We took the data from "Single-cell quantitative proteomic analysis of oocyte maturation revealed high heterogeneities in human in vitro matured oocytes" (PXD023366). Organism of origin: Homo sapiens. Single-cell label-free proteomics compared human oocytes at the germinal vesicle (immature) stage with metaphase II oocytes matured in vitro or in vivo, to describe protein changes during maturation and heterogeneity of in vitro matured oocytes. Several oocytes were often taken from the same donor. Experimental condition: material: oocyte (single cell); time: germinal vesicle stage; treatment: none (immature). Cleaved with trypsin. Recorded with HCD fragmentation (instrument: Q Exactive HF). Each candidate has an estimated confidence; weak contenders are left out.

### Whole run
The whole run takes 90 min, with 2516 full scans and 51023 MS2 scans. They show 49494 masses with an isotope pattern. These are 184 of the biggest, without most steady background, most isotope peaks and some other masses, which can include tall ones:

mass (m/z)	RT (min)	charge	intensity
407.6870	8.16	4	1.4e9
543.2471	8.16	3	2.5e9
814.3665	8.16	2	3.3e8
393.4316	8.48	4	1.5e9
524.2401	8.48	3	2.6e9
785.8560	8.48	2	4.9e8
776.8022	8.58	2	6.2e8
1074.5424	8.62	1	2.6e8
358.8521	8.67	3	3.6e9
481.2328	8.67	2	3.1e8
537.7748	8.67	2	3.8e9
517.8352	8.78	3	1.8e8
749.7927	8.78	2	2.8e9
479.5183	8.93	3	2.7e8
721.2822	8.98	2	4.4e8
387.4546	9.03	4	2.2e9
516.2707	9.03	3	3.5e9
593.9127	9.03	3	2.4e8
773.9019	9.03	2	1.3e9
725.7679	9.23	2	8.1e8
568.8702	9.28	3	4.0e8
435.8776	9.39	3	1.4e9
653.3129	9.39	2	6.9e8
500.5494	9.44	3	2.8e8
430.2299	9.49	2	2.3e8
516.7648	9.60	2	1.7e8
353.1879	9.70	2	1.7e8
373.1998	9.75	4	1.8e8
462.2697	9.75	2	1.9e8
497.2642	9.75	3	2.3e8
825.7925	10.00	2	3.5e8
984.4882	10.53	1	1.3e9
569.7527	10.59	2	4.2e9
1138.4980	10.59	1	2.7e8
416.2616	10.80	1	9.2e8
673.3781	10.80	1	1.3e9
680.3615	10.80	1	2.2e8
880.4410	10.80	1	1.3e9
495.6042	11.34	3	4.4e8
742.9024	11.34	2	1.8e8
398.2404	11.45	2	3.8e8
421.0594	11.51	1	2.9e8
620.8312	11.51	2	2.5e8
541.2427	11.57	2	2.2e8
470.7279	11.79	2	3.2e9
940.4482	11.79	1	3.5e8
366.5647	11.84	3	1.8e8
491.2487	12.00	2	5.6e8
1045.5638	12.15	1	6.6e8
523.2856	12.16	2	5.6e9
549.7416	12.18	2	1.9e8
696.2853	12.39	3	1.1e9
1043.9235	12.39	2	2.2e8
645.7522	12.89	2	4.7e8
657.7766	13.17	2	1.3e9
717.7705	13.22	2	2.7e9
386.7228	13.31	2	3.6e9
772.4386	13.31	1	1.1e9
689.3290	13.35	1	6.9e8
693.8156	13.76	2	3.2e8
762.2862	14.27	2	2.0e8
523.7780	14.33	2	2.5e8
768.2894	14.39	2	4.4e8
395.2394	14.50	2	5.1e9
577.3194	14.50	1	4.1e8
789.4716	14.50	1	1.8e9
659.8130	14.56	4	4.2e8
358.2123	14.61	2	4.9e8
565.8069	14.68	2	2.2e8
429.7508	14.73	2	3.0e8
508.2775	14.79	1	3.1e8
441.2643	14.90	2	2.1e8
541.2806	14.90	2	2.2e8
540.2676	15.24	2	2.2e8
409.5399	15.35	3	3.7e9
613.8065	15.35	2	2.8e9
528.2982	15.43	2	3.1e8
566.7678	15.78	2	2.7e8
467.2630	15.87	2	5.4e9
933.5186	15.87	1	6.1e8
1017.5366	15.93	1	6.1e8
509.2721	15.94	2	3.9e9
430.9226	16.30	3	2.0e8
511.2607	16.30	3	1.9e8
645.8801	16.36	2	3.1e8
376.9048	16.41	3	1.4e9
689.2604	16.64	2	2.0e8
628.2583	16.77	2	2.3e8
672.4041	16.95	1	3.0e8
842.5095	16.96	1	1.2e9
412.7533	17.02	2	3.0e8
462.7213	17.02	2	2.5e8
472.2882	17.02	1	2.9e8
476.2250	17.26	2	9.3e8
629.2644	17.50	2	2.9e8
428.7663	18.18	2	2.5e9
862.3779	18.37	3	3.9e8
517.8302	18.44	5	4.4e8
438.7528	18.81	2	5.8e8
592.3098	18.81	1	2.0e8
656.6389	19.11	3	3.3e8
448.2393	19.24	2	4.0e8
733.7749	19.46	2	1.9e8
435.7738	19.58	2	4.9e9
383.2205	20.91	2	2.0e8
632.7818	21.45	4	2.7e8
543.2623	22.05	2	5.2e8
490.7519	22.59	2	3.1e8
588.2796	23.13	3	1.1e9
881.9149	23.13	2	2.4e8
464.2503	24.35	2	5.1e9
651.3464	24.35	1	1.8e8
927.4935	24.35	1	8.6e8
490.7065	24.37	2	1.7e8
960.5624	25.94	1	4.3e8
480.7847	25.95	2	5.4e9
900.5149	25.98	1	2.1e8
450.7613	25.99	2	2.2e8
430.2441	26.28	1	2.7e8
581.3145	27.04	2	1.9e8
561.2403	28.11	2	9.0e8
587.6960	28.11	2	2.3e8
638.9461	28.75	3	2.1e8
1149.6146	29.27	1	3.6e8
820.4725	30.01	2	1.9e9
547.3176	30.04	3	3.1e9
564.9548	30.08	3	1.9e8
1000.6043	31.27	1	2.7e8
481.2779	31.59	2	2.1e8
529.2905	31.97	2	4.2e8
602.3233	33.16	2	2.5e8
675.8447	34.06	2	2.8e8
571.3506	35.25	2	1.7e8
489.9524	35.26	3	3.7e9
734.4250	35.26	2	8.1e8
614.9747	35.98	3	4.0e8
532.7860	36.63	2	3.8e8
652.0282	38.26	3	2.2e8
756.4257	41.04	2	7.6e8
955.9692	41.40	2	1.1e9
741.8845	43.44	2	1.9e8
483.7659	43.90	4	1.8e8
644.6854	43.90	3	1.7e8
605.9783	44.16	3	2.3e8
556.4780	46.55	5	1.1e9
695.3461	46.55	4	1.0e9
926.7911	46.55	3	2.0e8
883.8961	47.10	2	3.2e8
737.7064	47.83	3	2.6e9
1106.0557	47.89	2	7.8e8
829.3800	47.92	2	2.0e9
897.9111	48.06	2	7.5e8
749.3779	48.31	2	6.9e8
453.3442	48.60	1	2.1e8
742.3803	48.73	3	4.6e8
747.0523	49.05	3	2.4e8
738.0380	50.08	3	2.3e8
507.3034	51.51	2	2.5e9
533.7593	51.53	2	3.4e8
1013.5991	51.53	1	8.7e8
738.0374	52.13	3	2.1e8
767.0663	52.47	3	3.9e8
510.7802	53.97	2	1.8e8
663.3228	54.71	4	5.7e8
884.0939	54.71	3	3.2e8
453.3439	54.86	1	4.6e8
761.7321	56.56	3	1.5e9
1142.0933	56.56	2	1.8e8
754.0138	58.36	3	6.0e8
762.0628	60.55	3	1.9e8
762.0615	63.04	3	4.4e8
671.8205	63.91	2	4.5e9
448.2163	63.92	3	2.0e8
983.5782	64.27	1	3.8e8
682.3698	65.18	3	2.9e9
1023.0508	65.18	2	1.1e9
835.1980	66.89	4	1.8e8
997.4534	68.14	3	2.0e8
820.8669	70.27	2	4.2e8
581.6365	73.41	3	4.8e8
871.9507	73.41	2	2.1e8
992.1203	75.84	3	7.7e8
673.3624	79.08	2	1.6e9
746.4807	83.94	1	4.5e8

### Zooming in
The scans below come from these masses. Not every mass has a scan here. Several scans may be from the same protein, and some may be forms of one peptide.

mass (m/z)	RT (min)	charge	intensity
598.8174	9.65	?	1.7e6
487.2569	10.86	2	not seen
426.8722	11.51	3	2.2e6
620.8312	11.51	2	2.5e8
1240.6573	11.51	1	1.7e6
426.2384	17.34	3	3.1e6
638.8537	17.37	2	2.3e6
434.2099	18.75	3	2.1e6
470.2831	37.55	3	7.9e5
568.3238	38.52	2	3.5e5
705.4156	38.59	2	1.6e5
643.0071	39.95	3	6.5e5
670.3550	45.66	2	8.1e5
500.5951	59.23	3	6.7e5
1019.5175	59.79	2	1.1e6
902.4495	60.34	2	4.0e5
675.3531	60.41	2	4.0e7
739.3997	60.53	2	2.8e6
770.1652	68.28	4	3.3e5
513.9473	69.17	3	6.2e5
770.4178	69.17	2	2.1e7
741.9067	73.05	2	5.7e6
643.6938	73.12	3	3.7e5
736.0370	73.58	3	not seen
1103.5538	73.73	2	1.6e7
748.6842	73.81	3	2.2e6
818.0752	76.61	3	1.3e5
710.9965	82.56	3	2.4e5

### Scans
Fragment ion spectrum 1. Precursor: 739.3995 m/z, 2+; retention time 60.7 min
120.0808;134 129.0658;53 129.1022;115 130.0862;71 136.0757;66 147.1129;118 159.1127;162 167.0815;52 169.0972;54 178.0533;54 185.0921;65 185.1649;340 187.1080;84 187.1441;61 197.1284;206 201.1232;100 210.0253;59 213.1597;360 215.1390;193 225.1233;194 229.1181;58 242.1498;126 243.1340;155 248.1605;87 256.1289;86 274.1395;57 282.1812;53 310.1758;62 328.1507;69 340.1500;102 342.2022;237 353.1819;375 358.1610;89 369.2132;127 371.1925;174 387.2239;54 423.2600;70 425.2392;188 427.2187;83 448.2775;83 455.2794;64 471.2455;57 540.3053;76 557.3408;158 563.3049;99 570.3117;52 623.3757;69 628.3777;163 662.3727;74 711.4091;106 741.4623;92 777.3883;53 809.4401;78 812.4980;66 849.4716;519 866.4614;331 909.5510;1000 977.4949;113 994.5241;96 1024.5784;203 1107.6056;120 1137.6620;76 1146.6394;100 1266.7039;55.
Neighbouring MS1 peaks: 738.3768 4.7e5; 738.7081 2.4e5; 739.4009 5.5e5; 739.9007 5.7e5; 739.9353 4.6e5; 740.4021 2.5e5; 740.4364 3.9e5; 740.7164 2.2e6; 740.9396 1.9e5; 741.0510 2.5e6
Peak identities: 353.1819 [b3-H2O]; 866.4614 [y8]; 225.1233 [b2-H2O]; 215.1390 [a2]; 371.1925 [b3]; 243.1340 [b2]; 120.0808 [immonium F]; 1107.6056 [y10]; 147.1129 [y1]; 129.1022 [y1-H2O]; 977.4949 [y9-NH3]; 563.3049 [y5]; 994.5241 [y9]; 248.1605 [y2]; 448.2775 [y4]; 809.4401 [y7]; 662.3727 [y6]; 130.0862 [y1-NH3]
Proposed sequence: ELQLQGFVDTVTK
Confidence: almost certain
Competing matches: none in contention
Likely also present: VLELDPALAPVVSR [z=2] - 213.1597 [b2]; 342.2022 [b3]; 557.3408 [y5]; 570.3117 [b5]; 628.3777 [y6]; 741.4623 [y7]; 812.4980 [y8]; 909.5510 [y9]; 1024.5784 [y10]; 1137.6620 [y11]; 1266.7039 [y12]

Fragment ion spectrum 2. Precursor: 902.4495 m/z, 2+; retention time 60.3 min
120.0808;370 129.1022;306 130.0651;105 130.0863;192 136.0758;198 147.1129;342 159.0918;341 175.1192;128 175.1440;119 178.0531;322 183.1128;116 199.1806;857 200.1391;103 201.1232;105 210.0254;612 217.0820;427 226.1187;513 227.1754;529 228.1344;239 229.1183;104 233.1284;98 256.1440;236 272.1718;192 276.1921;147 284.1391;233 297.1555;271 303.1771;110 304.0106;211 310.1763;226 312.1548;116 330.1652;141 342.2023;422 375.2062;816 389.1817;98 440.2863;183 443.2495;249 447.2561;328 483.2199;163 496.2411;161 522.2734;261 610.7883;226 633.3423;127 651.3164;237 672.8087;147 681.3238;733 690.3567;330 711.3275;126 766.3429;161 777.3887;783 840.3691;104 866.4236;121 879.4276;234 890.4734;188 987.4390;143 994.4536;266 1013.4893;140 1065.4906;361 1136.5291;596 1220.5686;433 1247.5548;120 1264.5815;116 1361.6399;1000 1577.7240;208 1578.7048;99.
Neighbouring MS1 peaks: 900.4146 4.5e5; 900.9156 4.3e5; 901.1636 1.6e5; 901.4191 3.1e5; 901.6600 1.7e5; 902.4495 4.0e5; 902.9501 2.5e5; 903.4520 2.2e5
Peak identities: 1361.6399 [y12]; 199.1806 [a2]; 375.2062 [y3]; 681.3238 [y12++]; 1136.5291 [y10]; 227.1754 [b2]; 226.1187 [internal-PQ]; 217.0820 [internal-DT]; 342.2023 [b3]; 120.0808 [immonium F]; 1065.4906 [y9]; 147.1129 [y1]; 129.1022 [y1-H2O]; 297.1555 [internal-PQA]; 994.4536 [y8]; 522.2734 [y4]; 443.2495 [b4]; 651.3164 [y5]; 879.4276 [y7]; 1577.7240 [y14]; 130.0863 [y1-NH3]; 483.2199 [internal-PQAAD]; 766.3429 [y6]; 672.8087 [y12-NH3++]; 330.1652 [internal-LDT]; 1247.5548 [y11-NH3]; 312.1548 [internal-LDT-H2O]; 1264.5815 [y11]; 201.1232 [internal-LD-CO]; 229.1183 [internal-LD]
Proposed sequence: ILDTPQAADLDEFPMK
Confidence: almost certain
Competing matches: none in contention

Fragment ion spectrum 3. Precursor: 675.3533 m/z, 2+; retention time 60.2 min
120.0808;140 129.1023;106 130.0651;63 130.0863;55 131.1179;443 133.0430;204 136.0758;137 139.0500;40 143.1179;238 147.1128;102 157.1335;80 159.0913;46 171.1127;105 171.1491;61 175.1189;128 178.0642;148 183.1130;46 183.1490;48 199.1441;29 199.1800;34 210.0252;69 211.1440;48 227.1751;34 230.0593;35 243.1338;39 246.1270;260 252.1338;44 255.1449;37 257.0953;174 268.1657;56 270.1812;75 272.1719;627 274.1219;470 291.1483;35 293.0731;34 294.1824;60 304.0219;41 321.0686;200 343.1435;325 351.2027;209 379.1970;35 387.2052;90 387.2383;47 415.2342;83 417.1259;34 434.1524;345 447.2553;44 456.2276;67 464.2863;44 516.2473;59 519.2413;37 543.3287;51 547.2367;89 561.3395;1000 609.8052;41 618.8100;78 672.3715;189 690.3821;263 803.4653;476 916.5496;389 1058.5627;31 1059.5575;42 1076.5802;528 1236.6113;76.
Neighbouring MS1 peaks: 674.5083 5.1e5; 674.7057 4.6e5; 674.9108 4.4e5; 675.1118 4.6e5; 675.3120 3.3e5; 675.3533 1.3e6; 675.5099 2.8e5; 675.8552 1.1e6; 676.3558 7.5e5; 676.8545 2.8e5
Peak identities: 561.3395 [y5]; 1076.5802 [y9]; 803.4653 [y7]; 274.1219 [b2]; 916.5496 [y8]; 434.1524 [b3]; 690.3821 [y6]; 246.1270 [a2]; 143.1179 [internal-LG-CO]; 351.2027 [y3]; 133.0430 [immonium C(cam)]; 321.0686 [internal-C(+57.02)C(+57.02)]; 672.3715 [y6-H2O]; 120.0808 [immonium F]; 129.1023 [y1-H2O]; 171.1127 [internal-LG]; 147.1128 [y1]; 387.2052 [internal-C(+57.02)LL]; 547.2367 [b4]; 415.2342 [internal-PLGF]; 618.8100 [y10++]; 1236.6113 [y10]; 294.1824 [y2]; 516.2473 [internal-C(+57.02)LLE]; 268.1657 [internal-PLG]; 130.0863 [y1-NH3]; 211.1440 [internal-PL]; 183.1490 [internal-PL-CO]; 464.2863 [y4]; 447.2553 [y4-NH3]; 1059.5575 [y9-NH3]; 609.8052 [y10-H2O++]; 243.1338 [internal-LE]; 519.2413 [a4]; 293.0731 [internal-C(+57.02)C(+57.02)-CO]; 199.1800 [internal-LL-CO]; 227.1751 [internal-LL]; 1058.5627 [y9-H2O]
Proposed sequence: IC(+57.02)C(+57.02)LLEPLGFK
Confidence: almost certain
Competing matches: none in contention

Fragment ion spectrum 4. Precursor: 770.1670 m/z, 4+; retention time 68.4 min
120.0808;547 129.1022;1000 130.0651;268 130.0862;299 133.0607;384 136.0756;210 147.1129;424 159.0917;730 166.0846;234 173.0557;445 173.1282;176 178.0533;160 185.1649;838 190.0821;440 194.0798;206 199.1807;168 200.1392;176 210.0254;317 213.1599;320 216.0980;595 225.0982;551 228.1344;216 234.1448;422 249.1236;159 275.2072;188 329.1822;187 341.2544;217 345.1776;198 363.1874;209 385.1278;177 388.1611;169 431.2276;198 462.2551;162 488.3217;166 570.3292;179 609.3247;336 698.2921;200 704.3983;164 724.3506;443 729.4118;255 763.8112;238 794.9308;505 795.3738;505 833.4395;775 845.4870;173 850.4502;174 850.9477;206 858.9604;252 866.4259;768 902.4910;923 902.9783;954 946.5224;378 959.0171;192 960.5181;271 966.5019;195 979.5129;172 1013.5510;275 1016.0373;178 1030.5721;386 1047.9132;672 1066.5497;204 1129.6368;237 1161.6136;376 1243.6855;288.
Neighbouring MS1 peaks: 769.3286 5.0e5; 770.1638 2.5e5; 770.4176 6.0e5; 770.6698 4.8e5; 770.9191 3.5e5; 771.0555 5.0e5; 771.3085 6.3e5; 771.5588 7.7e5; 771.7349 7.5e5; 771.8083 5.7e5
Peak identities: 129.1022 [y1-H2O]; 833.4395 [b7]; 120.0808 [immonium F]; 794.9308 [y14++]; 147.1129 [y1]; 1030.5721 [y9]; 946.5224 [b8]; 1161.6136 [b10]; 130.0862 [y1-NH3]; 1243.6855 [y11]; 1013.5510 [y9-NH3]; 729.4118 [y13++]; 858.9604 [y15++]; 1129.6368 [y10]; 341.2544 [b3]; 850.9477 [y15-NH3++ M+1]; 966.5019 [b17-NH3++]; 959.0171 [y17++]; 275.2072 [y2]; 329.1822 [internal-ITN]; 1016.0373 [y18++]; 850.4502 [y15-NH3++]; 845.4870 [y7]; 488.3217 [b4]; 704.3983 [b6]
Proposed sequence: KVIFSEEITNLSQMTLNVQGPSC(+57.02)ILKK
Confidence: almost certain
Competing matches: none in contention

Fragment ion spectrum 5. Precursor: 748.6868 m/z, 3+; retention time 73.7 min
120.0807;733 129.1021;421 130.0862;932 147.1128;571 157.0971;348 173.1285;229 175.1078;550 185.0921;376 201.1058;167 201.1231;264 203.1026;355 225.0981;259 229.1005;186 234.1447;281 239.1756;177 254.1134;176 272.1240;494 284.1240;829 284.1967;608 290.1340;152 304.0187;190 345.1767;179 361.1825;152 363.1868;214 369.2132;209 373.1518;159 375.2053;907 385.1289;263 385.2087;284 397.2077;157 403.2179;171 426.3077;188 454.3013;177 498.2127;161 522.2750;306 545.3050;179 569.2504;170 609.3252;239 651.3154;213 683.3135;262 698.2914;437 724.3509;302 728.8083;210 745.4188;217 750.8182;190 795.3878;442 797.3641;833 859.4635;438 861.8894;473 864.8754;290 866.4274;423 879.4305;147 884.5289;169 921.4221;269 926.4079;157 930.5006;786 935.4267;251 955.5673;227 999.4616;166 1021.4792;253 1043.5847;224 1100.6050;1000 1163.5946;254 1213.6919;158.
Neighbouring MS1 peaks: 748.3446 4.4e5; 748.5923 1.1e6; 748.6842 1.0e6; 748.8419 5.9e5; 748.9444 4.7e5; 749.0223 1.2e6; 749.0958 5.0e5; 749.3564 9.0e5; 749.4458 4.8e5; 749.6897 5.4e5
Peak identities: 130.0862 [y1-NH3]; 375.2053 [y3]; 120.0807 [immonium F]; 147.1128 [y1]; 175.1078 [a2]; 272.1240 [b3-H2O]; 129.1021 [y1-H2O]; 185.0921 [b2-H2O]; 203.1026 [b2]; 522.2750 [y4]; 864.8754 [y15++]; 385.2087 [b4-H2O]; 921.4221 [y16++]; 1021.4792 [y18++]; 651.3154 [y5]; 403.2179 [b4]; 290.1340 [b3]; 879.4305 [y7]
Proposed sequence: TTSLILDTPQAADLDEFPMK with a calcium ion in place of two protons (+37.947 Da); the site is not settled
Confidence: about even
Competing matches: none in contention

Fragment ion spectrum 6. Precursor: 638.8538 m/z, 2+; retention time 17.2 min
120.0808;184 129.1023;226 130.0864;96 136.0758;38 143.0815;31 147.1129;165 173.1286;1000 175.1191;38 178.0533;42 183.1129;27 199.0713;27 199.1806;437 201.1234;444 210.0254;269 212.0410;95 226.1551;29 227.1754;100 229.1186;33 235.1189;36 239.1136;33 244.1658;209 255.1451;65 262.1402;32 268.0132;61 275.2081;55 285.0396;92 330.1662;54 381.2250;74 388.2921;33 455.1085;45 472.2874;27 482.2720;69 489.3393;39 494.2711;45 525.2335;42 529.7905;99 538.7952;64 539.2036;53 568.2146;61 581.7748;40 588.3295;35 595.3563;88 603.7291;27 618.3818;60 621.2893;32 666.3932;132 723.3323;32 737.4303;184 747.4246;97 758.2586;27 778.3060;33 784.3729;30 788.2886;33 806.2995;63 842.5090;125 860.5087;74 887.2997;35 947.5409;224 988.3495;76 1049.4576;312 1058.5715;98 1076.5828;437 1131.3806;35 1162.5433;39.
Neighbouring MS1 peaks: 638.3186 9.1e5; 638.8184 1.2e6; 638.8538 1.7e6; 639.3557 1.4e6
Peak identities: 173.1286 [a2]; 201.1234 [b2]; 1076.5828 [y9]; 129.1023 [y1-H2O]; 947.5409 [y8]; 147.1129 [y1]; 529.7905 [y9-H2O++]; 1058.5715 [y9-H2O]; 747.4246 [y6]; 130.0864 [y1-NH3]; 860.5087 [y7]; 538.7952 [y9++]; 618.3818 [y5]; 275.2081 [y2]; 330.1662 [b3]; 489.3393 [y4]; 588.3295 [y10++]; 388.2921 [y3]; 229.1186 [internal-VE]; 183.1129 [b2-H2O]
Proposed sequence: TVESLEETLKK
Confidence: almost certain
Competing matches: none in contention

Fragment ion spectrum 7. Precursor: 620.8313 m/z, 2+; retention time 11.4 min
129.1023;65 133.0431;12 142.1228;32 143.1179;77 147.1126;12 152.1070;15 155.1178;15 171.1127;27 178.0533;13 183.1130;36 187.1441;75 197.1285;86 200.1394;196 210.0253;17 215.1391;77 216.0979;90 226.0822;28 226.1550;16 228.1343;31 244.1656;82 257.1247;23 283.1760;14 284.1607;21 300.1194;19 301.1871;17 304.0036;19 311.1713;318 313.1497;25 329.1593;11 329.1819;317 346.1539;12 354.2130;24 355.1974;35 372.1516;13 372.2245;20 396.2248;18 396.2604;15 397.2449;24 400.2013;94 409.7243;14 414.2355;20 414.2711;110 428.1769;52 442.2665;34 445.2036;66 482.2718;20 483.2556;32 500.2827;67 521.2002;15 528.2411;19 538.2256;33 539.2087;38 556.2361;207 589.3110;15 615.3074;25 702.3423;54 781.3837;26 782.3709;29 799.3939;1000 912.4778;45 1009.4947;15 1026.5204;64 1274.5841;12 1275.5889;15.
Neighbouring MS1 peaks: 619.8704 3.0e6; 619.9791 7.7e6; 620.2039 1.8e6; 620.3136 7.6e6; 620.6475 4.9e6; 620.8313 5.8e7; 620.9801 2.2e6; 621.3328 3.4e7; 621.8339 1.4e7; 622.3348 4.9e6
Peak identities: 799.3939 [y7]; 311.1713 [b3-H2O]; 329.1819 [b3]; 556.2361 [internal-PSDQQ]; 200.1394 [internal-NI-CO]; 414.2711 [a4]; 400.2013 [y7++]; 216.0979 [internal-TN]; 197.1285 [b2-H2O]; 244.1656 [y2]; 215.1391 [b2]; 187.1441 [a2]; 500.2827 [y4]; 129.1023 [y1-H2O]; 1026.5204 [y9]; 702.3423 [y6]; 428.1769 [internal-PSDQ]; 912.4778 [y8]; 355.1974 [y3-NH3]; 442.2665 [b4]; 483.2556 [y4-NH3]; 228.1343 [internal-NI]; 782.3709 [y7-NH3]; 781.3837 [y7-H2O]; 615.3074 [y5]; 354.2130 [y3-H2O]; 257.1247 [internal-QQ]; 372.2245 [y3]; 482.2718 [y4-H2O]; 300.1194 [internal-PSD]; 301.1871 [a3]; 226.1550 [y2-H2O]; 1009.4947 [y9-NH3]; 372.1516 [internal-DQQ]; 147.1126 [y1]
Proposed sequence: LTNIPSDQQPK
Confidence: almost certain
Competing matches: none in contention

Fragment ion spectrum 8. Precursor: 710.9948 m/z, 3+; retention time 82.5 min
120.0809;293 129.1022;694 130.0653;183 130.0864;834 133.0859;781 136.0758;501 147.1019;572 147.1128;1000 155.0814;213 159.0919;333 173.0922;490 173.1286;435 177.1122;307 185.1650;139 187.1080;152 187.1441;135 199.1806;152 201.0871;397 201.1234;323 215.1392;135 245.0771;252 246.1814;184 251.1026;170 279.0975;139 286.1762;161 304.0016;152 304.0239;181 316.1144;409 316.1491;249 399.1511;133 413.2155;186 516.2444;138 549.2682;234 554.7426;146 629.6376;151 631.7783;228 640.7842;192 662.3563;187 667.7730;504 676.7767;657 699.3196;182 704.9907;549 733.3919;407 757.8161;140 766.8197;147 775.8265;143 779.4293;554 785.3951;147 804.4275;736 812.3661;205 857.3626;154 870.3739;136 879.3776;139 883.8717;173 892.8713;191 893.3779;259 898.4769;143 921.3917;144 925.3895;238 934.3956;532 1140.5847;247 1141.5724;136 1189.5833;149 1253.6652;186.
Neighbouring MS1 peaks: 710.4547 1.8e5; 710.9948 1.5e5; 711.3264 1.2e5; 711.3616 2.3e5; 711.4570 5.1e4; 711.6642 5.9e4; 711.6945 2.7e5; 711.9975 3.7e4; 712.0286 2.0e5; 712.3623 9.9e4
Peak identities: 147.1128 [y1]; 130.0864 [y1-NH3]; 129.1022 [y1-H2O]; 779.4293 [y7]; 704.9907 [prec-H2O+++]; 136.0758 [immonium Y]; 316.1144 [b3]; 159.0919 [immonium W]; 201.1234 [y4-NH3++]; 245.0771 [b2]; 246.1814 [y2]; 699.3196 [y12-H2O++]; 286.1762 [internal-ATI]; 629.6376 [y16+++]; 399.1511 [b4-H2O]
Proposed sequence: EDATIWWPLSDPTYATVK with a calcium ion in place of two protons (+37.947 Da) (unlocalised)
Confidence: about even
Competing matches: none in contention

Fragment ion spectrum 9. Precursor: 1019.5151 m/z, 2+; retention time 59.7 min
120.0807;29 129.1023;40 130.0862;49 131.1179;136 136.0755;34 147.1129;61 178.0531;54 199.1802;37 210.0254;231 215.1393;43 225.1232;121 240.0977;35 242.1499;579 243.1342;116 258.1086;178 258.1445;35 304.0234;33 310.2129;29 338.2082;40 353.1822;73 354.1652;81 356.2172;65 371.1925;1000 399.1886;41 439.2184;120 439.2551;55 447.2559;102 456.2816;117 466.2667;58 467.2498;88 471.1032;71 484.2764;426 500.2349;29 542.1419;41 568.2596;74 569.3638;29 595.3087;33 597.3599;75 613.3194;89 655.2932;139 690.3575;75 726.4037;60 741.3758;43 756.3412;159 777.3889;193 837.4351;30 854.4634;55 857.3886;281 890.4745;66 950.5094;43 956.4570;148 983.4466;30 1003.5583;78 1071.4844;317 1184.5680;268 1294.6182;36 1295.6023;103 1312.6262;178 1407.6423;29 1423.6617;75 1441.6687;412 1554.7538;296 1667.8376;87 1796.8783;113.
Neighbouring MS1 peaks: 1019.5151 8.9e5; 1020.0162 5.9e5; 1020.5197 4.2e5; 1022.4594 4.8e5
Peak identities: 371.1925 [b3]; 242.1499 [b2]; 484.2764 [b4]; 1441.6687 [y12]; 1071.4844 [y9]; 1554.7538 [y13]; 857.3886 [y7]; 1184.5680 [y10]; 258.1086 [internal-QE]; 1312.6262 [y11]; 756.3412 [y6]; 956.4570 [y8]; 655.2932 [y5]; 225.1232 [b2-NH3]; 439.2184 [y3]; 456.2816 [a4]; 243.1342 [internal-EI]; 1796.8783 [y15]; 1295.6023 [y11-NH3]; 467.2498 [b4-NH3]; 1667.8376 [y14]; 354.1652 [b3-NH3]; 1423.6617 [y12-H2O]; 597.3599 [b5]; 568.2596 [y4]; 353.1822 [b3-H2O]; 356.2172 [internal-EII]; 147.1129 [y1]; 726.4037 [b6]; 466.2667 [b4-H2O]; 854.4634 [b7]; 130.0862 [y1-NH3]; 215.1393 [internal-EI-CO]; 129.1023 [y1-H2O]; 338.2082 [internal-EII-H2O]; 1294.6182 [y11-H2O]; 240.0977 [internal-QE-H2O]; 258.1445 [y2-H2O]; 136.0755 [immonium Y]; 837.4351 [b7-NH3]; 569.3638 [a5]
Proposed sequence: IQEIIEQLDVTTSEYEK
Confidence: almost certain
Competing matches: none in contention

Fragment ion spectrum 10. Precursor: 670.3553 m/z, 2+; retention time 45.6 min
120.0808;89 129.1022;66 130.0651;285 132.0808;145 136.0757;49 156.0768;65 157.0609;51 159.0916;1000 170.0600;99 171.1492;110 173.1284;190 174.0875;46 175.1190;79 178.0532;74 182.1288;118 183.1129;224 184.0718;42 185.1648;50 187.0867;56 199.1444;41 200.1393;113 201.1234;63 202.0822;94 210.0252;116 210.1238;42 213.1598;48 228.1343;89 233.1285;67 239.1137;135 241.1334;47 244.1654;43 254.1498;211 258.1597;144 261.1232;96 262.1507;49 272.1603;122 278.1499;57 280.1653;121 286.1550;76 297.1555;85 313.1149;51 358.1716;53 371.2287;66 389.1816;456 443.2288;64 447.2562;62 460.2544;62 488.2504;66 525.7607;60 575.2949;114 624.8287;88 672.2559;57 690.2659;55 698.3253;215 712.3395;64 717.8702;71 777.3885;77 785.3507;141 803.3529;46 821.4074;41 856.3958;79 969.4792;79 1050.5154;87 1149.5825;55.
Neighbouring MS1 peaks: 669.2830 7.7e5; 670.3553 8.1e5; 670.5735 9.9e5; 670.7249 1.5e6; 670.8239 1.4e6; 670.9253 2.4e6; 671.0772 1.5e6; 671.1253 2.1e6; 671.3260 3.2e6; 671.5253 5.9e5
Peak identities: 159.0916 [immonium W]; 389.1816 [internal-WTT]; 698.3253 [y6]; 254.1498 [b3-H2O]; 785.3507 [y7]; 239.1137 [y2-H2O]; 272.1603 [b3]; 856.3958 [y8]; 969.4792 [y9]; 371.2287 [b4]; 156.0768 [y1]; 358.1716 [y3]; 244.1654 [a3]
Proposed sequence: GTIVLASPGWTTH
Confidence: almost certain
Competing matches: none in contention

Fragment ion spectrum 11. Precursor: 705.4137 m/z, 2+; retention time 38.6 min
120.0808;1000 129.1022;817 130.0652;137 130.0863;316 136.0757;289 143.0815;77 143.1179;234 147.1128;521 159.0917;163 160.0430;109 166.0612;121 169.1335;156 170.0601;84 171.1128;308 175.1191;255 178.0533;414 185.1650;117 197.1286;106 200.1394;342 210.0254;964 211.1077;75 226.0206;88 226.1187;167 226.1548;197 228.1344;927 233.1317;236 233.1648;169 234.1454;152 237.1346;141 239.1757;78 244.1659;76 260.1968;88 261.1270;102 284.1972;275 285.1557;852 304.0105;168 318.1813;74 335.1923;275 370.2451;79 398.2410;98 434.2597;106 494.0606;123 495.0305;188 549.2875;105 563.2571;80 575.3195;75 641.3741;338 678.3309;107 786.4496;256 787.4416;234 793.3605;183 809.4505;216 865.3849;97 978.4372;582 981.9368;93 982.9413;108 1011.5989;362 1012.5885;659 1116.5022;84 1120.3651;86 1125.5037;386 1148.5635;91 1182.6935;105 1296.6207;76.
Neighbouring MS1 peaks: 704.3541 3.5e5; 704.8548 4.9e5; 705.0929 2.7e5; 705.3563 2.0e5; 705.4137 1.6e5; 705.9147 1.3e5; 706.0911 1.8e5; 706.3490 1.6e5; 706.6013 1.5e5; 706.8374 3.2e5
Peak identities: 120.0808 [immonium F]; 228.1344 [b2]; 285.1557 [b3]; 129.1022 [y1-H2O]; 1012.5885 [y9]; 147.1128 [y1]; 200.1394 [a2]; 130.0863 [y1-NH3]; 284.1972 [internal-LGI]; 787.4416 [y7]; 434.2597 [b8++]; 1182.6935 [y11]; 398.2410 [b4]; 260.1968 [y2]; 370.2451 [a4]; 211.1077 [b2-NH3]
Proposed sequence: NLGIPKPFGPQ(+0.98)IK
Confidence: more likely than not
Competing matches: none in contention

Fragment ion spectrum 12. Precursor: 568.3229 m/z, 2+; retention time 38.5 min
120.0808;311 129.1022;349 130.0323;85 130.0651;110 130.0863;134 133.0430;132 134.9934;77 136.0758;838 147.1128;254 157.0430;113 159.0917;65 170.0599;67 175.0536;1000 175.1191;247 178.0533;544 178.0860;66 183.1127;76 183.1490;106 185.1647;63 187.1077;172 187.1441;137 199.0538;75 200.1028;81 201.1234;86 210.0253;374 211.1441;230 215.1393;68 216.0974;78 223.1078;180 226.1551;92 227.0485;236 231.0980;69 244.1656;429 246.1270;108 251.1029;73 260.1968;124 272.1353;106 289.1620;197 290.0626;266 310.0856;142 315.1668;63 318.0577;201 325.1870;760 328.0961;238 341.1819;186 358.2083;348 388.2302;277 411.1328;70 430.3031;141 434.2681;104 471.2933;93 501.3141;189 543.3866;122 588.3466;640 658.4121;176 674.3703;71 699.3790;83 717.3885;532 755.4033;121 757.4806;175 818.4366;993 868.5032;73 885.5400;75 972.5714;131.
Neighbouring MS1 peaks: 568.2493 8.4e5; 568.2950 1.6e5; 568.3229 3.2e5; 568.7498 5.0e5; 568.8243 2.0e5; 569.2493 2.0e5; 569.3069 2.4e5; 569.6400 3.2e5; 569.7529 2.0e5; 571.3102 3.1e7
Peak identities: none made
Proposed sequence: unidentified

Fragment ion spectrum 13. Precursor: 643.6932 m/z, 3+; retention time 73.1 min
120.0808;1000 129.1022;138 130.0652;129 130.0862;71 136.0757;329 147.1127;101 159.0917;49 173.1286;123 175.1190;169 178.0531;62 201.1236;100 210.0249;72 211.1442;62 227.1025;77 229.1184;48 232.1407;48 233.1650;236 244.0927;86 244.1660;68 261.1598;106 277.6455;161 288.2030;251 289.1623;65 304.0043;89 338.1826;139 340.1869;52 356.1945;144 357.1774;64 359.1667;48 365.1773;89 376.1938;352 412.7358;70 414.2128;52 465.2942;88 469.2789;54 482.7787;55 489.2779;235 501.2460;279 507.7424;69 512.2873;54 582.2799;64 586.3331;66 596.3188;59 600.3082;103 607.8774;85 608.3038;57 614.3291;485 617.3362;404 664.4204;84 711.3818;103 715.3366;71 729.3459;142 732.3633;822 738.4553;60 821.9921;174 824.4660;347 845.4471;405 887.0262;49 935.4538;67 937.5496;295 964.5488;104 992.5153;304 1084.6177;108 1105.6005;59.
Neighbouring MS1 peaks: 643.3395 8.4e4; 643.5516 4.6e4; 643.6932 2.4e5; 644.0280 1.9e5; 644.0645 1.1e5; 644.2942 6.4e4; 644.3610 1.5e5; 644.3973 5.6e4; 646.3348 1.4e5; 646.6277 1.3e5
Peak identities: 120.0808 [immonium F]; 732.3633 [y6]; 614.3291 [b5]; 845.4471 [y7]; 617.3362 [y5]; 376.1938 [y3]; 824.4660 [b7]; 136.0757 [immonium Y]; 992.5153 [y8]; 937.5496 [b8]; 501.2460 [b4]; 233.1650 [internal-LF-CO]; 489.2779 [y4]; 175.1190 [y1]; 356.1945 [b6++]; 338.1826 [b3]; 173.1286 [a2]; 1084.6177 [b9]; 261.1598 [internal-LF]; 600.3082 [y5-NH3]; 711.3818 [b6]; 201.1236 [b2]; 244.0927 [internal-DQ]; 715.3366 [y6-NH3]; 412.7358 [b7++]; 586.3331 [a5]; 289.1623 [y2]; 357.1774 [internal-IDQ]; 211.1442 [internal-LP]; 1105.6005 [y9]; 596.3188 [b5-H2O]; 469.2789 [b8++]; 414.2128 [internal-HYL]; 229.1184 [internal-ID]; 359.1667 [y3-NH3]
Proposed sequence: TVHYLPILFIDQLSNR
Confidence: almost certain
Competing matches: none in contention

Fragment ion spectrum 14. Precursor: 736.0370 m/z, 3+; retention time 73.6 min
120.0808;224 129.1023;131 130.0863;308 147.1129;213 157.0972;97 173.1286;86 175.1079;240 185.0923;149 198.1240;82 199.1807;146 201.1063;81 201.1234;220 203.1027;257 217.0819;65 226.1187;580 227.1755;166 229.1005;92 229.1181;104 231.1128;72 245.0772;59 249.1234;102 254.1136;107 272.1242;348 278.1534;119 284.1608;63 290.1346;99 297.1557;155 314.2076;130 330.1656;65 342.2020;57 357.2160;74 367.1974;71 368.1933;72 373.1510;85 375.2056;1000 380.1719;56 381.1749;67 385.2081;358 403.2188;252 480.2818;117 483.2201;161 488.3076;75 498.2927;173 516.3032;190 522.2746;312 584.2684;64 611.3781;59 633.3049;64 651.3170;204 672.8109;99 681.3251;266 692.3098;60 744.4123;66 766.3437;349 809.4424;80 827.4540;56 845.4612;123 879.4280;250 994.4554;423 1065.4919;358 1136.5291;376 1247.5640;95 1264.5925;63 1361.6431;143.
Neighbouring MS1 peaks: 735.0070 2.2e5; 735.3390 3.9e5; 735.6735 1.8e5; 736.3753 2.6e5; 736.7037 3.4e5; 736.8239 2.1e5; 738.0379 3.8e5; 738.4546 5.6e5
Compared with scan 2, this peptide measures about 402.20 Da heavier. The peaks in common include that scan's y6, y7, y8, y9, y10, y11, y12 and y12++. Moved by the same mass: scan 2's b3 to 744.4123 (b7 here), b4 to 845.4612 (b8 here).
Peak identities: 375.2056 [y3]; 226.1187 [internal-PQ]; 994.4554 [y8]; 1136.5291 [y10]; 1065.4919 [y9]; 385.2081 [b4-H2O]; 766.3437 [y6]; 272.1242 [b3-H2O]; 522.2746 [y4]; 130.0863 [y1-NH3]; 681.3251 [y12++]; 203.1027 [b2]; 403.2188 [b4]; 879.4280 [y7]; 175.1079 [a2]; 120.0808 [immonium F]; 201.1234 [internal-SL]; 147.1129 [y1]; 651.3170 [y5]; 516.3032 [b5]; 498.2927 [b5-H2O]; 227.1755 [internal-LI]; 483.2201 [internal-PQAAD]; 297.1557 [internal-PQA]; 185.0923 [b2-H2O]; 199.1807 [internal-LI-CO]; 1361.6431 [y12]; 129.1023 [y1-H2O]; 314.2076 [internal-SLI]; 845.4612 [b8]; 278.1534 [y2]; 229.1181 [internal-LD]; 290.1346 [b3]; 672.8109 [y12-NH3++]; 1247.5640 [y11-NH3]; 229.1005 [internal-PM]; 173.1286 [internal-SL-CO]; 198.1240 [internal-PQ-CO]; 201.1063 [internal-PM-CO]; 488.3076 [a5]; 368.1933 [internal-PQAA]; 744.4123 [b7]; 217.0819 [internal-DT]; 330.1656 [internal-LDT]; 633.3049 [y5-H2O]; 1264.5925 [y11]; 611.3781 [b6-H2O]; 245.0772 [internal-DE]; 342.2020 [internal-ILD]; 827.4540 [b8-H2O]
Proposed sequence: TTSLILDTPQAADLDEFPMK
Confidence: almost certain
Competing matches: none in contention

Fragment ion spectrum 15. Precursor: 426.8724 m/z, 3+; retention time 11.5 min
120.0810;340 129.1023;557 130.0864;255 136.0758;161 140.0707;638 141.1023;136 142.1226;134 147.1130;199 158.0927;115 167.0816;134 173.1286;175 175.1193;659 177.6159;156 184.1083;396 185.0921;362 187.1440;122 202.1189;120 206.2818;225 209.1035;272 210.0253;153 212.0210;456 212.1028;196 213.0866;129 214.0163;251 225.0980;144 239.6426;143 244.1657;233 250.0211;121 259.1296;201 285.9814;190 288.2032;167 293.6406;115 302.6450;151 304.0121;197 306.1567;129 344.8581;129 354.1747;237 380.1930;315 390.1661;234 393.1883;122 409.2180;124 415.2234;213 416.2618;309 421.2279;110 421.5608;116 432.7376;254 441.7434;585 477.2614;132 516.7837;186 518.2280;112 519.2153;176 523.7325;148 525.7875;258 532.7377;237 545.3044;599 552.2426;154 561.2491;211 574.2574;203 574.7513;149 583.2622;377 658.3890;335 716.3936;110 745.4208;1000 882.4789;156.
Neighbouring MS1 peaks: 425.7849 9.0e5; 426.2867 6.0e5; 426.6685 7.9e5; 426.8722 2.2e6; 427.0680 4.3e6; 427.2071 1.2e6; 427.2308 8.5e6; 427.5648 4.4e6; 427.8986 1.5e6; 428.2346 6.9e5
Peak identities: 129.1023 [y1-H2O]; 583.2622 [y10++]; 130.0864 [y1-NH3]; 532.7377 [y9++]; 244.1657 [y2]; 574.2574 [y10-H2O++]; 147.1130 [y1]; 574.7513 [y10-NH3++]; 523.7325 [y9-H2O++]; 187.1440 [a2]
Proposed sequence: LTNIPSDQQPK plus a calcium ion in place of two protons (+37.947 Da), site not determined
Confidence: less likely
Competing matches: none in contention

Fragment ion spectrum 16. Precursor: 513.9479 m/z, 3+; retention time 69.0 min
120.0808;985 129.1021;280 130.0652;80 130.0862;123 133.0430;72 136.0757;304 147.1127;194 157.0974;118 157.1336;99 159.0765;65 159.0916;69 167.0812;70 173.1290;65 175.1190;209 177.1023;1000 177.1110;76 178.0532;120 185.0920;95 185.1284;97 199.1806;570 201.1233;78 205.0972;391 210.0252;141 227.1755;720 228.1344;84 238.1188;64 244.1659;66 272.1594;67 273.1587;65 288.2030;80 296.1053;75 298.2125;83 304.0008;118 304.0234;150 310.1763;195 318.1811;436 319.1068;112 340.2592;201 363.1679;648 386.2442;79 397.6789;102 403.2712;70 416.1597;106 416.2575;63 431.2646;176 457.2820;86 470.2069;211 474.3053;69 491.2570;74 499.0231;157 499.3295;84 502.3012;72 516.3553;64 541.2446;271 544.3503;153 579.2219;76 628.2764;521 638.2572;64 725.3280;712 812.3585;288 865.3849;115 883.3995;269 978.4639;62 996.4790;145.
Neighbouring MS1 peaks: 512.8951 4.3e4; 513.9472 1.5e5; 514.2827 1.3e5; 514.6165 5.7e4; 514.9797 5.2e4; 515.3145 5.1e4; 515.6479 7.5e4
Peak identities: 177.1023 [a2]; 120.0808 [immonium F]; 227.1755 [internal-LL]; 725.3280 [y6]; 363.1679 [y6++]; 199.1806 [internal-LL-CO]; 628.2764 [y5]; 318.1811 [b3]; 205.0972 [b2]; 136.0757 [immonium Y]; 812.3585 [y7]; 129.1021 [y1-H2O]; 541.2446 [y4]; 883.3995 [y8]; 470.2069 [y3]; 340.2592 [internal-LLL]; 310.1763 [y2]; 147.1127 [y1]; 431.2646 [b4]; 544.3503 [b5]; 996.4790 [y9]; 130.0862 [y1-NH3]; 157.0974 [internal-SP-CO]; 865.3849 [y8-H2O]; 319.1068 [internal-SAC(+57.02)]; 416.1597 [internal-PSAC(+57.02)]; 397.6789 [y7-H2O++]; 157.1336 [internal-LA-CO]; 185.1284 [internal-LA]; 185.0920 [internal-SP]; 298.2125 [internal-LLA]; 579.2219 [internal-PSAC(+57.02)Y]; 133.0430 [immonium C(cam)]; 403.2712 [a4]; 167.0812 [internal-SP-H2O]; 272.1594 [internal-LAS]; 159.0765 [internal-AS]; 516.3553 [a5]; 978.4639 [y9-H2O]
Proposed sequence: GFLLLLASPSAC(+57.02)YK
Confidence: almost certain
Competing matches: none in contention

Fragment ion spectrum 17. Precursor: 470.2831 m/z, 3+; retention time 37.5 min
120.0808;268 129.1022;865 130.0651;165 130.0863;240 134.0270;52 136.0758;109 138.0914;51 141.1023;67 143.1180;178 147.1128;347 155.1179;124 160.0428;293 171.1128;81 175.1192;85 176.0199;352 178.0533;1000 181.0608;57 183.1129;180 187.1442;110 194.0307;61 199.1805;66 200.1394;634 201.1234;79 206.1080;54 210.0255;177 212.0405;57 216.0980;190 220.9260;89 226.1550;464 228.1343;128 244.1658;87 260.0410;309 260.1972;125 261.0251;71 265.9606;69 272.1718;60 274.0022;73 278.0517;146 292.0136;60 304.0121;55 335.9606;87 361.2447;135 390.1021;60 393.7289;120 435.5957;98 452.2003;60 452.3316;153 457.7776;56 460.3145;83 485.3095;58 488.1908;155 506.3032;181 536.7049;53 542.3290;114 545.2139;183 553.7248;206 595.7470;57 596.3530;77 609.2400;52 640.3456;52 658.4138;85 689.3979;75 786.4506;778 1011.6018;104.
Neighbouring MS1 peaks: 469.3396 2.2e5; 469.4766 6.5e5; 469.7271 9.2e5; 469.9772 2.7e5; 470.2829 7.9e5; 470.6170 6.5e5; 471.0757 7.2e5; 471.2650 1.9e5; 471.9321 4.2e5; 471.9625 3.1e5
Peak identities: 129.1022 [y1-H2O]; 786.4506 [y7]; 200.1394 [a2]; 147.1128 [y1]; 120.0808 [immonium F]; 130.0863 [y1-NH3]; 506.3032 [y9++]; 228.1343 [b2]; 260.1972 [y2]; 393.7289 [y7++]; 542.3290 [y5]; 1011.6018 [y9]; 689.3979 [y6]; 485.3095 [y4]; 457.7776 [y8++]; 640.3456 [internal-PFGPQI]
Proposed sequence: NLGIPKPFGPQIK
Confidence: almost certain
Competing matches: none in contention

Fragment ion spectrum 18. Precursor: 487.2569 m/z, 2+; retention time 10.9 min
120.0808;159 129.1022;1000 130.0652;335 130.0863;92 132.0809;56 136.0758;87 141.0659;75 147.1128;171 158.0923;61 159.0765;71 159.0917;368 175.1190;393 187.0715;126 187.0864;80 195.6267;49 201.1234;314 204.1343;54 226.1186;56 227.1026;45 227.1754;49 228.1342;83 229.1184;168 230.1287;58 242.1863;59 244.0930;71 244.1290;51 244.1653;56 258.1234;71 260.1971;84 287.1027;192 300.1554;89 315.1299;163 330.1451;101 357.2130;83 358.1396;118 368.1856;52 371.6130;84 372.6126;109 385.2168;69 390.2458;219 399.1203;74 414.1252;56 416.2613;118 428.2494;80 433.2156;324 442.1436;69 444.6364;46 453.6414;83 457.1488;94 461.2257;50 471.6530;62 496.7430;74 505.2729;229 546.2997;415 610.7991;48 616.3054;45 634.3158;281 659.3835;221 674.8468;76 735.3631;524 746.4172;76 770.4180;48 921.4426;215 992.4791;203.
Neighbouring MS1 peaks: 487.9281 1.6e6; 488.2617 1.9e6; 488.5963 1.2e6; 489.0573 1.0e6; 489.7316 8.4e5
Peak identities: 546.2997 [y5]; 175.1190 [y1]; 433.2156 [y4]; 659.3835 [y6]; 315.1299 [b3]; 187.0715 [b2]; 428.2494 [internal-LLSN]; 159.0765 [a2]; 385.2168 [y7-H2O++]; 158.0923 [y1-NH3]; 770.4180 [y7-NH3]
Proposed sequence: ADQLLSNGR
Confidence: almost certain
Competing matches: none in contention
Likely also present: IKDIAWTEDSKR [z=3] - 242.1863 [b2]; 357.2130 [b3]; 390.2458 [y3]; 505.2729 [y4]; 634.3158 [y5]; 735.3631 [y6]; 921.4426 [y7]; 992.4791 [y8]

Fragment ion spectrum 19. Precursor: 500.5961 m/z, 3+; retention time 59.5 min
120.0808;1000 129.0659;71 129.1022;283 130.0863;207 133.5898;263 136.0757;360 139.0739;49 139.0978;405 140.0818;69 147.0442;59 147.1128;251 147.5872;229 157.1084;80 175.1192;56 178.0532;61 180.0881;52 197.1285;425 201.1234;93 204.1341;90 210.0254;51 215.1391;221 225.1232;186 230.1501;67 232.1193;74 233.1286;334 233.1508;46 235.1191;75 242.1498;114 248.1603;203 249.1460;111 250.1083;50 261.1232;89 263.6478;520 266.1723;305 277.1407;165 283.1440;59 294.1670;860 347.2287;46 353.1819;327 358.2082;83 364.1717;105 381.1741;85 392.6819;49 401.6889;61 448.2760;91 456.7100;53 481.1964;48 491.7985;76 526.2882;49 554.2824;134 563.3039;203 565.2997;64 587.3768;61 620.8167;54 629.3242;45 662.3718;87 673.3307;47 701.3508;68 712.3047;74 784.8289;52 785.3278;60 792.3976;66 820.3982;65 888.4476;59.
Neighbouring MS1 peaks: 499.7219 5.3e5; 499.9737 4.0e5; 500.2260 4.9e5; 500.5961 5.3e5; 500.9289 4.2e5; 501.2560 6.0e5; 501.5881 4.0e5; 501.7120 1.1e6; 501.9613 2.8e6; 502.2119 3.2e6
Peak identities: none made
Proposed sequence: none found

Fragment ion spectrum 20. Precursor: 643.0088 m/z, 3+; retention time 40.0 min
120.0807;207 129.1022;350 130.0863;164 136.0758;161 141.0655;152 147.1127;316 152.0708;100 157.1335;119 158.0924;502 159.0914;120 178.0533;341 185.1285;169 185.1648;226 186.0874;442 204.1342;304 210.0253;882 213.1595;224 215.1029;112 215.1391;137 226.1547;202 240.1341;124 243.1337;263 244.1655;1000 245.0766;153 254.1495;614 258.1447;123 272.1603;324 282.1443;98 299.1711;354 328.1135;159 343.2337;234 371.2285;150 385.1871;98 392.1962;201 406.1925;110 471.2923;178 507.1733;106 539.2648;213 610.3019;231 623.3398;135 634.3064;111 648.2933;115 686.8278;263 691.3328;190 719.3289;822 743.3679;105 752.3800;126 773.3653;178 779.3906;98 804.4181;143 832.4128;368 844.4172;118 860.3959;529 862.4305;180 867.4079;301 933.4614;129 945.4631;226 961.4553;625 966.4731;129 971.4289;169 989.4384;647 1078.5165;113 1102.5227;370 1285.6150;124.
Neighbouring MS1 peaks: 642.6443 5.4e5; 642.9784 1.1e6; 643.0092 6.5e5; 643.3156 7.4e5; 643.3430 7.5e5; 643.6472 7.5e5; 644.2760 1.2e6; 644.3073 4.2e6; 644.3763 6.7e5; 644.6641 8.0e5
Against scan 10, the neutral mass is about 587.31 Da heavier. Recurring here: that scan's b3 and b4. Moved by the same mass: scan 10's y1 to 743.3679 (y7 here), y3 to 945.4631 (y9 here), y6 to 1285.6150 (y12 here).
Peak identities: 244.1655 [a3]; 254.1495 [b3-H2O]; 129.1022 [y1-H2O]; 272.1603 [b3]; 147.1127 [y1]; 204.1342 [y2]; 686.8278 [y13++]; 343.2337 [a4]; 945.4631 [y9]; 862.4305 [b17++]; 130.0863 [y1-NH3]; 141.0655 [b2-H2O]; 371.2285 [b4]; 1285.6150 [y12]; 159.0914 [immonium W]; 844.4172 [y8]; 634.3064 [y12-H2O++]; 406.1925 [y4]; 743.3679 [y7]
Proposed sequence: GTIVLASPGWTTHSISDGK
Confidence: highly likely
Competing matches: none in contention

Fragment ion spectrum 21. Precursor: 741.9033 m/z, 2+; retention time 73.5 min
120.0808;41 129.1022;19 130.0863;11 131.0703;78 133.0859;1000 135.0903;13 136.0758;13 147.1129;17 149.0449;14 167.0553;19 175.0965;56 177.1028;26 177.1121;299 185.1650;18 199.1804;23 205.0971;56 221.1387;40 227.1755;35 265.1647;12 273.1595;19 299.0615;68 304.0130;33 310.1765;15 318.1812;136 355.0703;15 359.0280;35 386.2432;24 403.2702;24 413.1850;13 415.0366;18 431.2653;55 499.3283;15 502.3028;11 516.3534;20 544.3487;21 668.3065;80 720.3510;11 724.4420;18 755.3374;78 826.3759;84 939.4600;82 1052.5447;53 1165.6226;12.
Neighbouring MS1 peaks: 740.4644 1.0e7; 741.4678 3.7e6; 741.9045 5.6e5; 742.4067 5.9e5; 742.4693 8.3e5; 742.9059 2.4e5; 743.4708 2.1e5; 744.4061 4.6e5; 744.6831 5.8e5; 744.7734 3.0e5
Relative to scan 16, the neutral mass is about 57.03 Da lighter. Shared peaks include that scan's b2, b3, b4, b5, y1 and y2. Shifted by that mass: that scan's y3 to 413.1850, y6 to 668.3065, y7 to 755.3374, y8 to 826.3759, y9 to 939.4600.
Peak identities: 318.1812 [b3]; 826.3759 [y8]; 939.4600 [y9]; 668.3065 [y6]; 755.3374 [y7]; 205.0971 [b2]; 431.2653 [b4]; 1052.5447 [y10]; 120.0808 [immonium F]; 177.1028 [a2]; 403.2702 [a4]; 544.3487 [b5]; 516.3534 [a5]; 129.1022 [y1-H2O]; 147.1129 [y1]; 310.1765 [y2]; 136.0758 [immonium Y]; 413.1850 [y3]; 1165.6226 [y11]; 130.0863 [y1-NH3]
Proposed sequence: GFLLLLASPSACYK
Confidence: almost certain
Competing matches: none in contention

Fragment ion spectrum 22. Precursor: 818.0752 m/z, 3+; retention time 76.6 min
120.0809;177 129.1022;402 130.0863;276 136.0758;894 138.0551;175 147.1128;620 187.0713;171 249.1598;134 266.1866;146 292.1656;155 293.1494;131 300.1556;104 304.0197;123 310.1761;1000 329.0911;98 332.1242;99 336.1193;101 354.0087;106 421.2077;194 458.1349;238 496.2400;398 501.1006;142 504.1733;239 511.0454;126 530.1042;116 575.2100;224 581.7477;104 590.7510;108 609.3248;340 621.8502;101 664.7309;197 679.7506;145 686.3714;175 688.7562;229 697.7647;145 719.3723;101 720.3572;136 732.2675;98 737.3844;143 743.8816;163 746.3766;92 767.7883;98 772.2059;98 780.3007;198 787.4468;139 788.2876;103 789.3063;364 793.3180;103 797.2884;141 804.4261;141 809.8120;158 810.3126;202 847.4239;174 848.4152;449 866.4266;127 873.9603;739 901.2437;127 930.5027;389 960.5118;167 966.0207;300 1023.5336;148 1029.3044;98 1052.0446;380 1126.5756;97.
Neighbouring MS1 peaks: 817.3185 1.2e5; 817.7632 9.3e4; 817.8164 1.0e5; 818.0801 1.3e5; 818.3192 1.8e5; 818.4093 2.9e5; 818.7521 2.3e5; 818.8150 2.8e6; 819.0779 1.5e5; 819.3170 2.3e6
Peak identities: 136.0758 [immonium Y]; 873.9603 [y15++]; 930.5027 [y16++]; 1052.0446 [y19++]; 966.0207 [y17++]; 504.1733 [b5-H2O]; 575.2100 [b6-H2O]; 120.0809 [immonium F]; 686.3714 [y12++]; 187.0713 [b2]; 743.8816 [y13++]; 1023.5336 [y18++]; 787.4468 [y7]; 300.1556 [internal-DAL]; 621.8502 [y11++]; 336.1193 [internal-YGD]; 332.1242 [b3-H2O]
Proposed sequence: EGYGDALLFDELRADQLLSNGR
Confidence: highly likely
Competing matches: none in contention

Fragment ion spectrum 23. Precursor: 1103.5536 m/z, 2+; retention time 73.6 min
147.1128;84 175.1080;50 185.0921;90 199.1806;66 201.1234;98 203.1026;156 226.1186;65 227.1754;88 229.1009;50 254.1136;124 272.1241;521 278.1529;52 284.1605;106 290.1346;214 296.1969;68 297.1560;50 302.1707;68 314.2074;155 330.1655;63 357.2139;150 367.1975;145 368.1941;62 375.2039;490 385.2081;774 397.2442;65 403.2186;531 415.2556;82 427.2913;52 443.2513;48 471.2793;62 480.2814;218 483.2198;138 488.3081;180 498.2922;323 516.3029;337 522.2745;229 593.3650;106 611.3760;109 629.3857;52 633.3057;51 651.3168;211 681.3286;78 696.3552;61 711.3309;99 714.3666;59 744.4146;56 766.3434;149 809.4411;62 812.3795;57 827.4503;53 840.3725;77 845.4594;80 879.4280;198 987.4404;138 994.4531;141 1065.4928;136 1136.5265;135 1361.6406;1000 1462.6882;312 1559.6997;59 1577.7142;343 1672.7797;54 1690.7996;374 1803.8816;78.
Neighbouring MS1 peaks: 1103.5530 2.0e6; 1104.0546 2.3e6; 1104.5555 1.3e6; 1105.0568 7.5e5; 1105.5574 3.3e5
The same neutral mass as scan 14, in a different charge state and at about the same time. Recurring here: scan 14's y5, y6, y7, y8, y9, y10, y12 and y12++.
Peak identities: 1361.6406 [y12]; 385.2081 [b4-H2O]; 403.2186 [b4]; 272.1241 [b3-H2O]; 375.2039 [y3]; 1690.7996 [y15]; 1577.7142 [y14]; 516.3029 [b5]; 498.2922 [b5-H2O]; 1462.6882 [y13]; 522.2745 [y4]; 290.1346 [b3]; 651.3168 [y5]; 879.4280 [y7]; 488.3081 [a5]; 203.1026 [b2]; 314.2074 [internal-SLI]; 766.3434 [y6]; 994.4531 [y8]; 483.2198 [internal-PQAAD]; 1065.4928 [y9]; 1136.5265 [y10]; 611.3760 [b6-H2O]; 284.1605 [internal-TSL-H2O]; 201.1234 [internal-SL]; 185.0921 [b2-H2O]; 227.1754 [internal-LI]; 147.1128 [y1]; 415.2556 [internal-TSLI]; 845.4594 [b8]; 1803.8816 [y16]; 681.3286 [y12++]; 296.1969 [internal-SLI-H2O]; 302.1707 [internal-TSL]; 199.1806 [internal-LI-CO]; 226.1186 [internal-PQ]; 330.1655 [internal-LDT]; 368.1941 [internal-PQAA]; 1559.6997 [y14-H2O]; 744.4146 [b7]; 1672.7797 [y15-H2O]; 827.4503 [b8-H2O]; 629.3857 [b6]; 278.1529 [y2]; 427.2913 [internal-SLIL]; 633.3057 [y5-H2O]; 229.1009 [internal-PM]; 175.1080 [a2]; 297.1560 [internal-PQA]; 443.2513 [internal-ILDT]
Proposed sequence: TTSLILDTPQAADLDEFPMK
Confidence: almost certain
Competing matches: none in contention

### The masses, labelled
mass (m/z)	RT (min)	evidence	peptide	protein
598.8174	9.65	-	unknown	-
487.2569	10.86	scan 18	ADQLLSNGR	PADI6
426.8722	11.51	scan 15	LTNIPSDQQPK + a calcium ion in place of two protons (+37.947 Da) (site open) (only a guess)	PADI6, if the peptide is right
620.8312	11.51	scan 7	LTNIPSDQQPK	PADI6
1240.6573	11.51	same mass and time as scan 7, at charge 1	LTNIPSDQQPK	PADI6
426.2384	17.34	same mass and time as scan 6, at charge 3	TVESLEETLKK	PTGR1
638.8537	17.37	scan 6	TVESLEETLKK	PTGR1
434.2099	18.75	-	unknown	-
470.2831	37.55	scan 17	NLGIPKPFGPQIK	PADI6
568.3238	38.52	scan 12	unknown	-
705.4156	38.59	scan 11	NLGIPKPFGPQ(+0.98)IK (uncertain)	PADI6, if the peptide is right
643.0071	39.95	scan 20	GTIVLASPGWTTHSISDGK	PTGR1
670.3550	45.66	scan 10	GTIVLASPGWTTH	PTGR1
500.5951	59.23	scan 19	unknown	-
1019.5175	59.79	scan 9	IQEIIEQLDVTTSEYEK	HSPD1
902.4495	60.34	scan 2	ILDTPQAADLDEFPMK	PADI6
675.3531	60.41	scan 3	IC(+57.02)C(+57.02)LLEPLGFK	PADI6
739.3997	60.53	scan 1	ELQLQGFVDTVTK	PADI6
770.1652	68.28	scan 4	KVIFSEEITNLSQMTLNVQGPSC(+57.02)ILKK	PADI6
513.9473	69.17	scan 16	GFLLLLASPSAC(+57.02)YK	PADI6
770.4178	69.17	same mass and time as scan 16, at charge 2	GFLLLLASPSAC(+57.02)YK	PADI6
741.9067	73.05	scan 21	GFLLLLASPSACYK	PADI6
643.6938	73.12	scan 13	TVHYLPILFIDQLSNR	CLPTM1L
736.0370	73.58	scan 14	TTSLILDTPQAADLDEFPMK	PADI6
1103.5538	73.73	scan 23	TTSLILDTPQAADLDEFPMK	PADI6
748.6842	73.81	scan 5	TTSLILDTPQAADLDEFPMK, carrying a calcium ion in place of two protons (+37.947 Da) at an undetermined site (only a guess)	PADI6, if the peptide is right
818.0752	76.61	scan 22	EGYGDALLFDELRADQLLSNGR	PADI6
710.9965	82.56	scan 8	EDATIWWPLSDPTYATVK with a calcium ion in place of two protons (+37.947 Da); the site is not settled (only a guess)	PADI6, if the peptide is right

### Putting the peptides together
- Scans 1, 2, 3, 4, 7, 14, 16, 17, 18, 21, 22 and 23: 10 peptides of Inactive protein-arginine deiminase type-6 (PADI6, Q6TGC4). These scans cover residues 179-205, 322-334, 372-391, 499-512, 520-541, 596-606, 626-638 and 647-657 of its 694 residues. Scans 5, 8, 11 and 15 may belong here too.
- Scans 6, 10 and 20: 3 peptides of Prostaglandin reductase 1 (PTGR1, Q14914). These scans cover residues 82-100 and 195-205 of its 329 residues.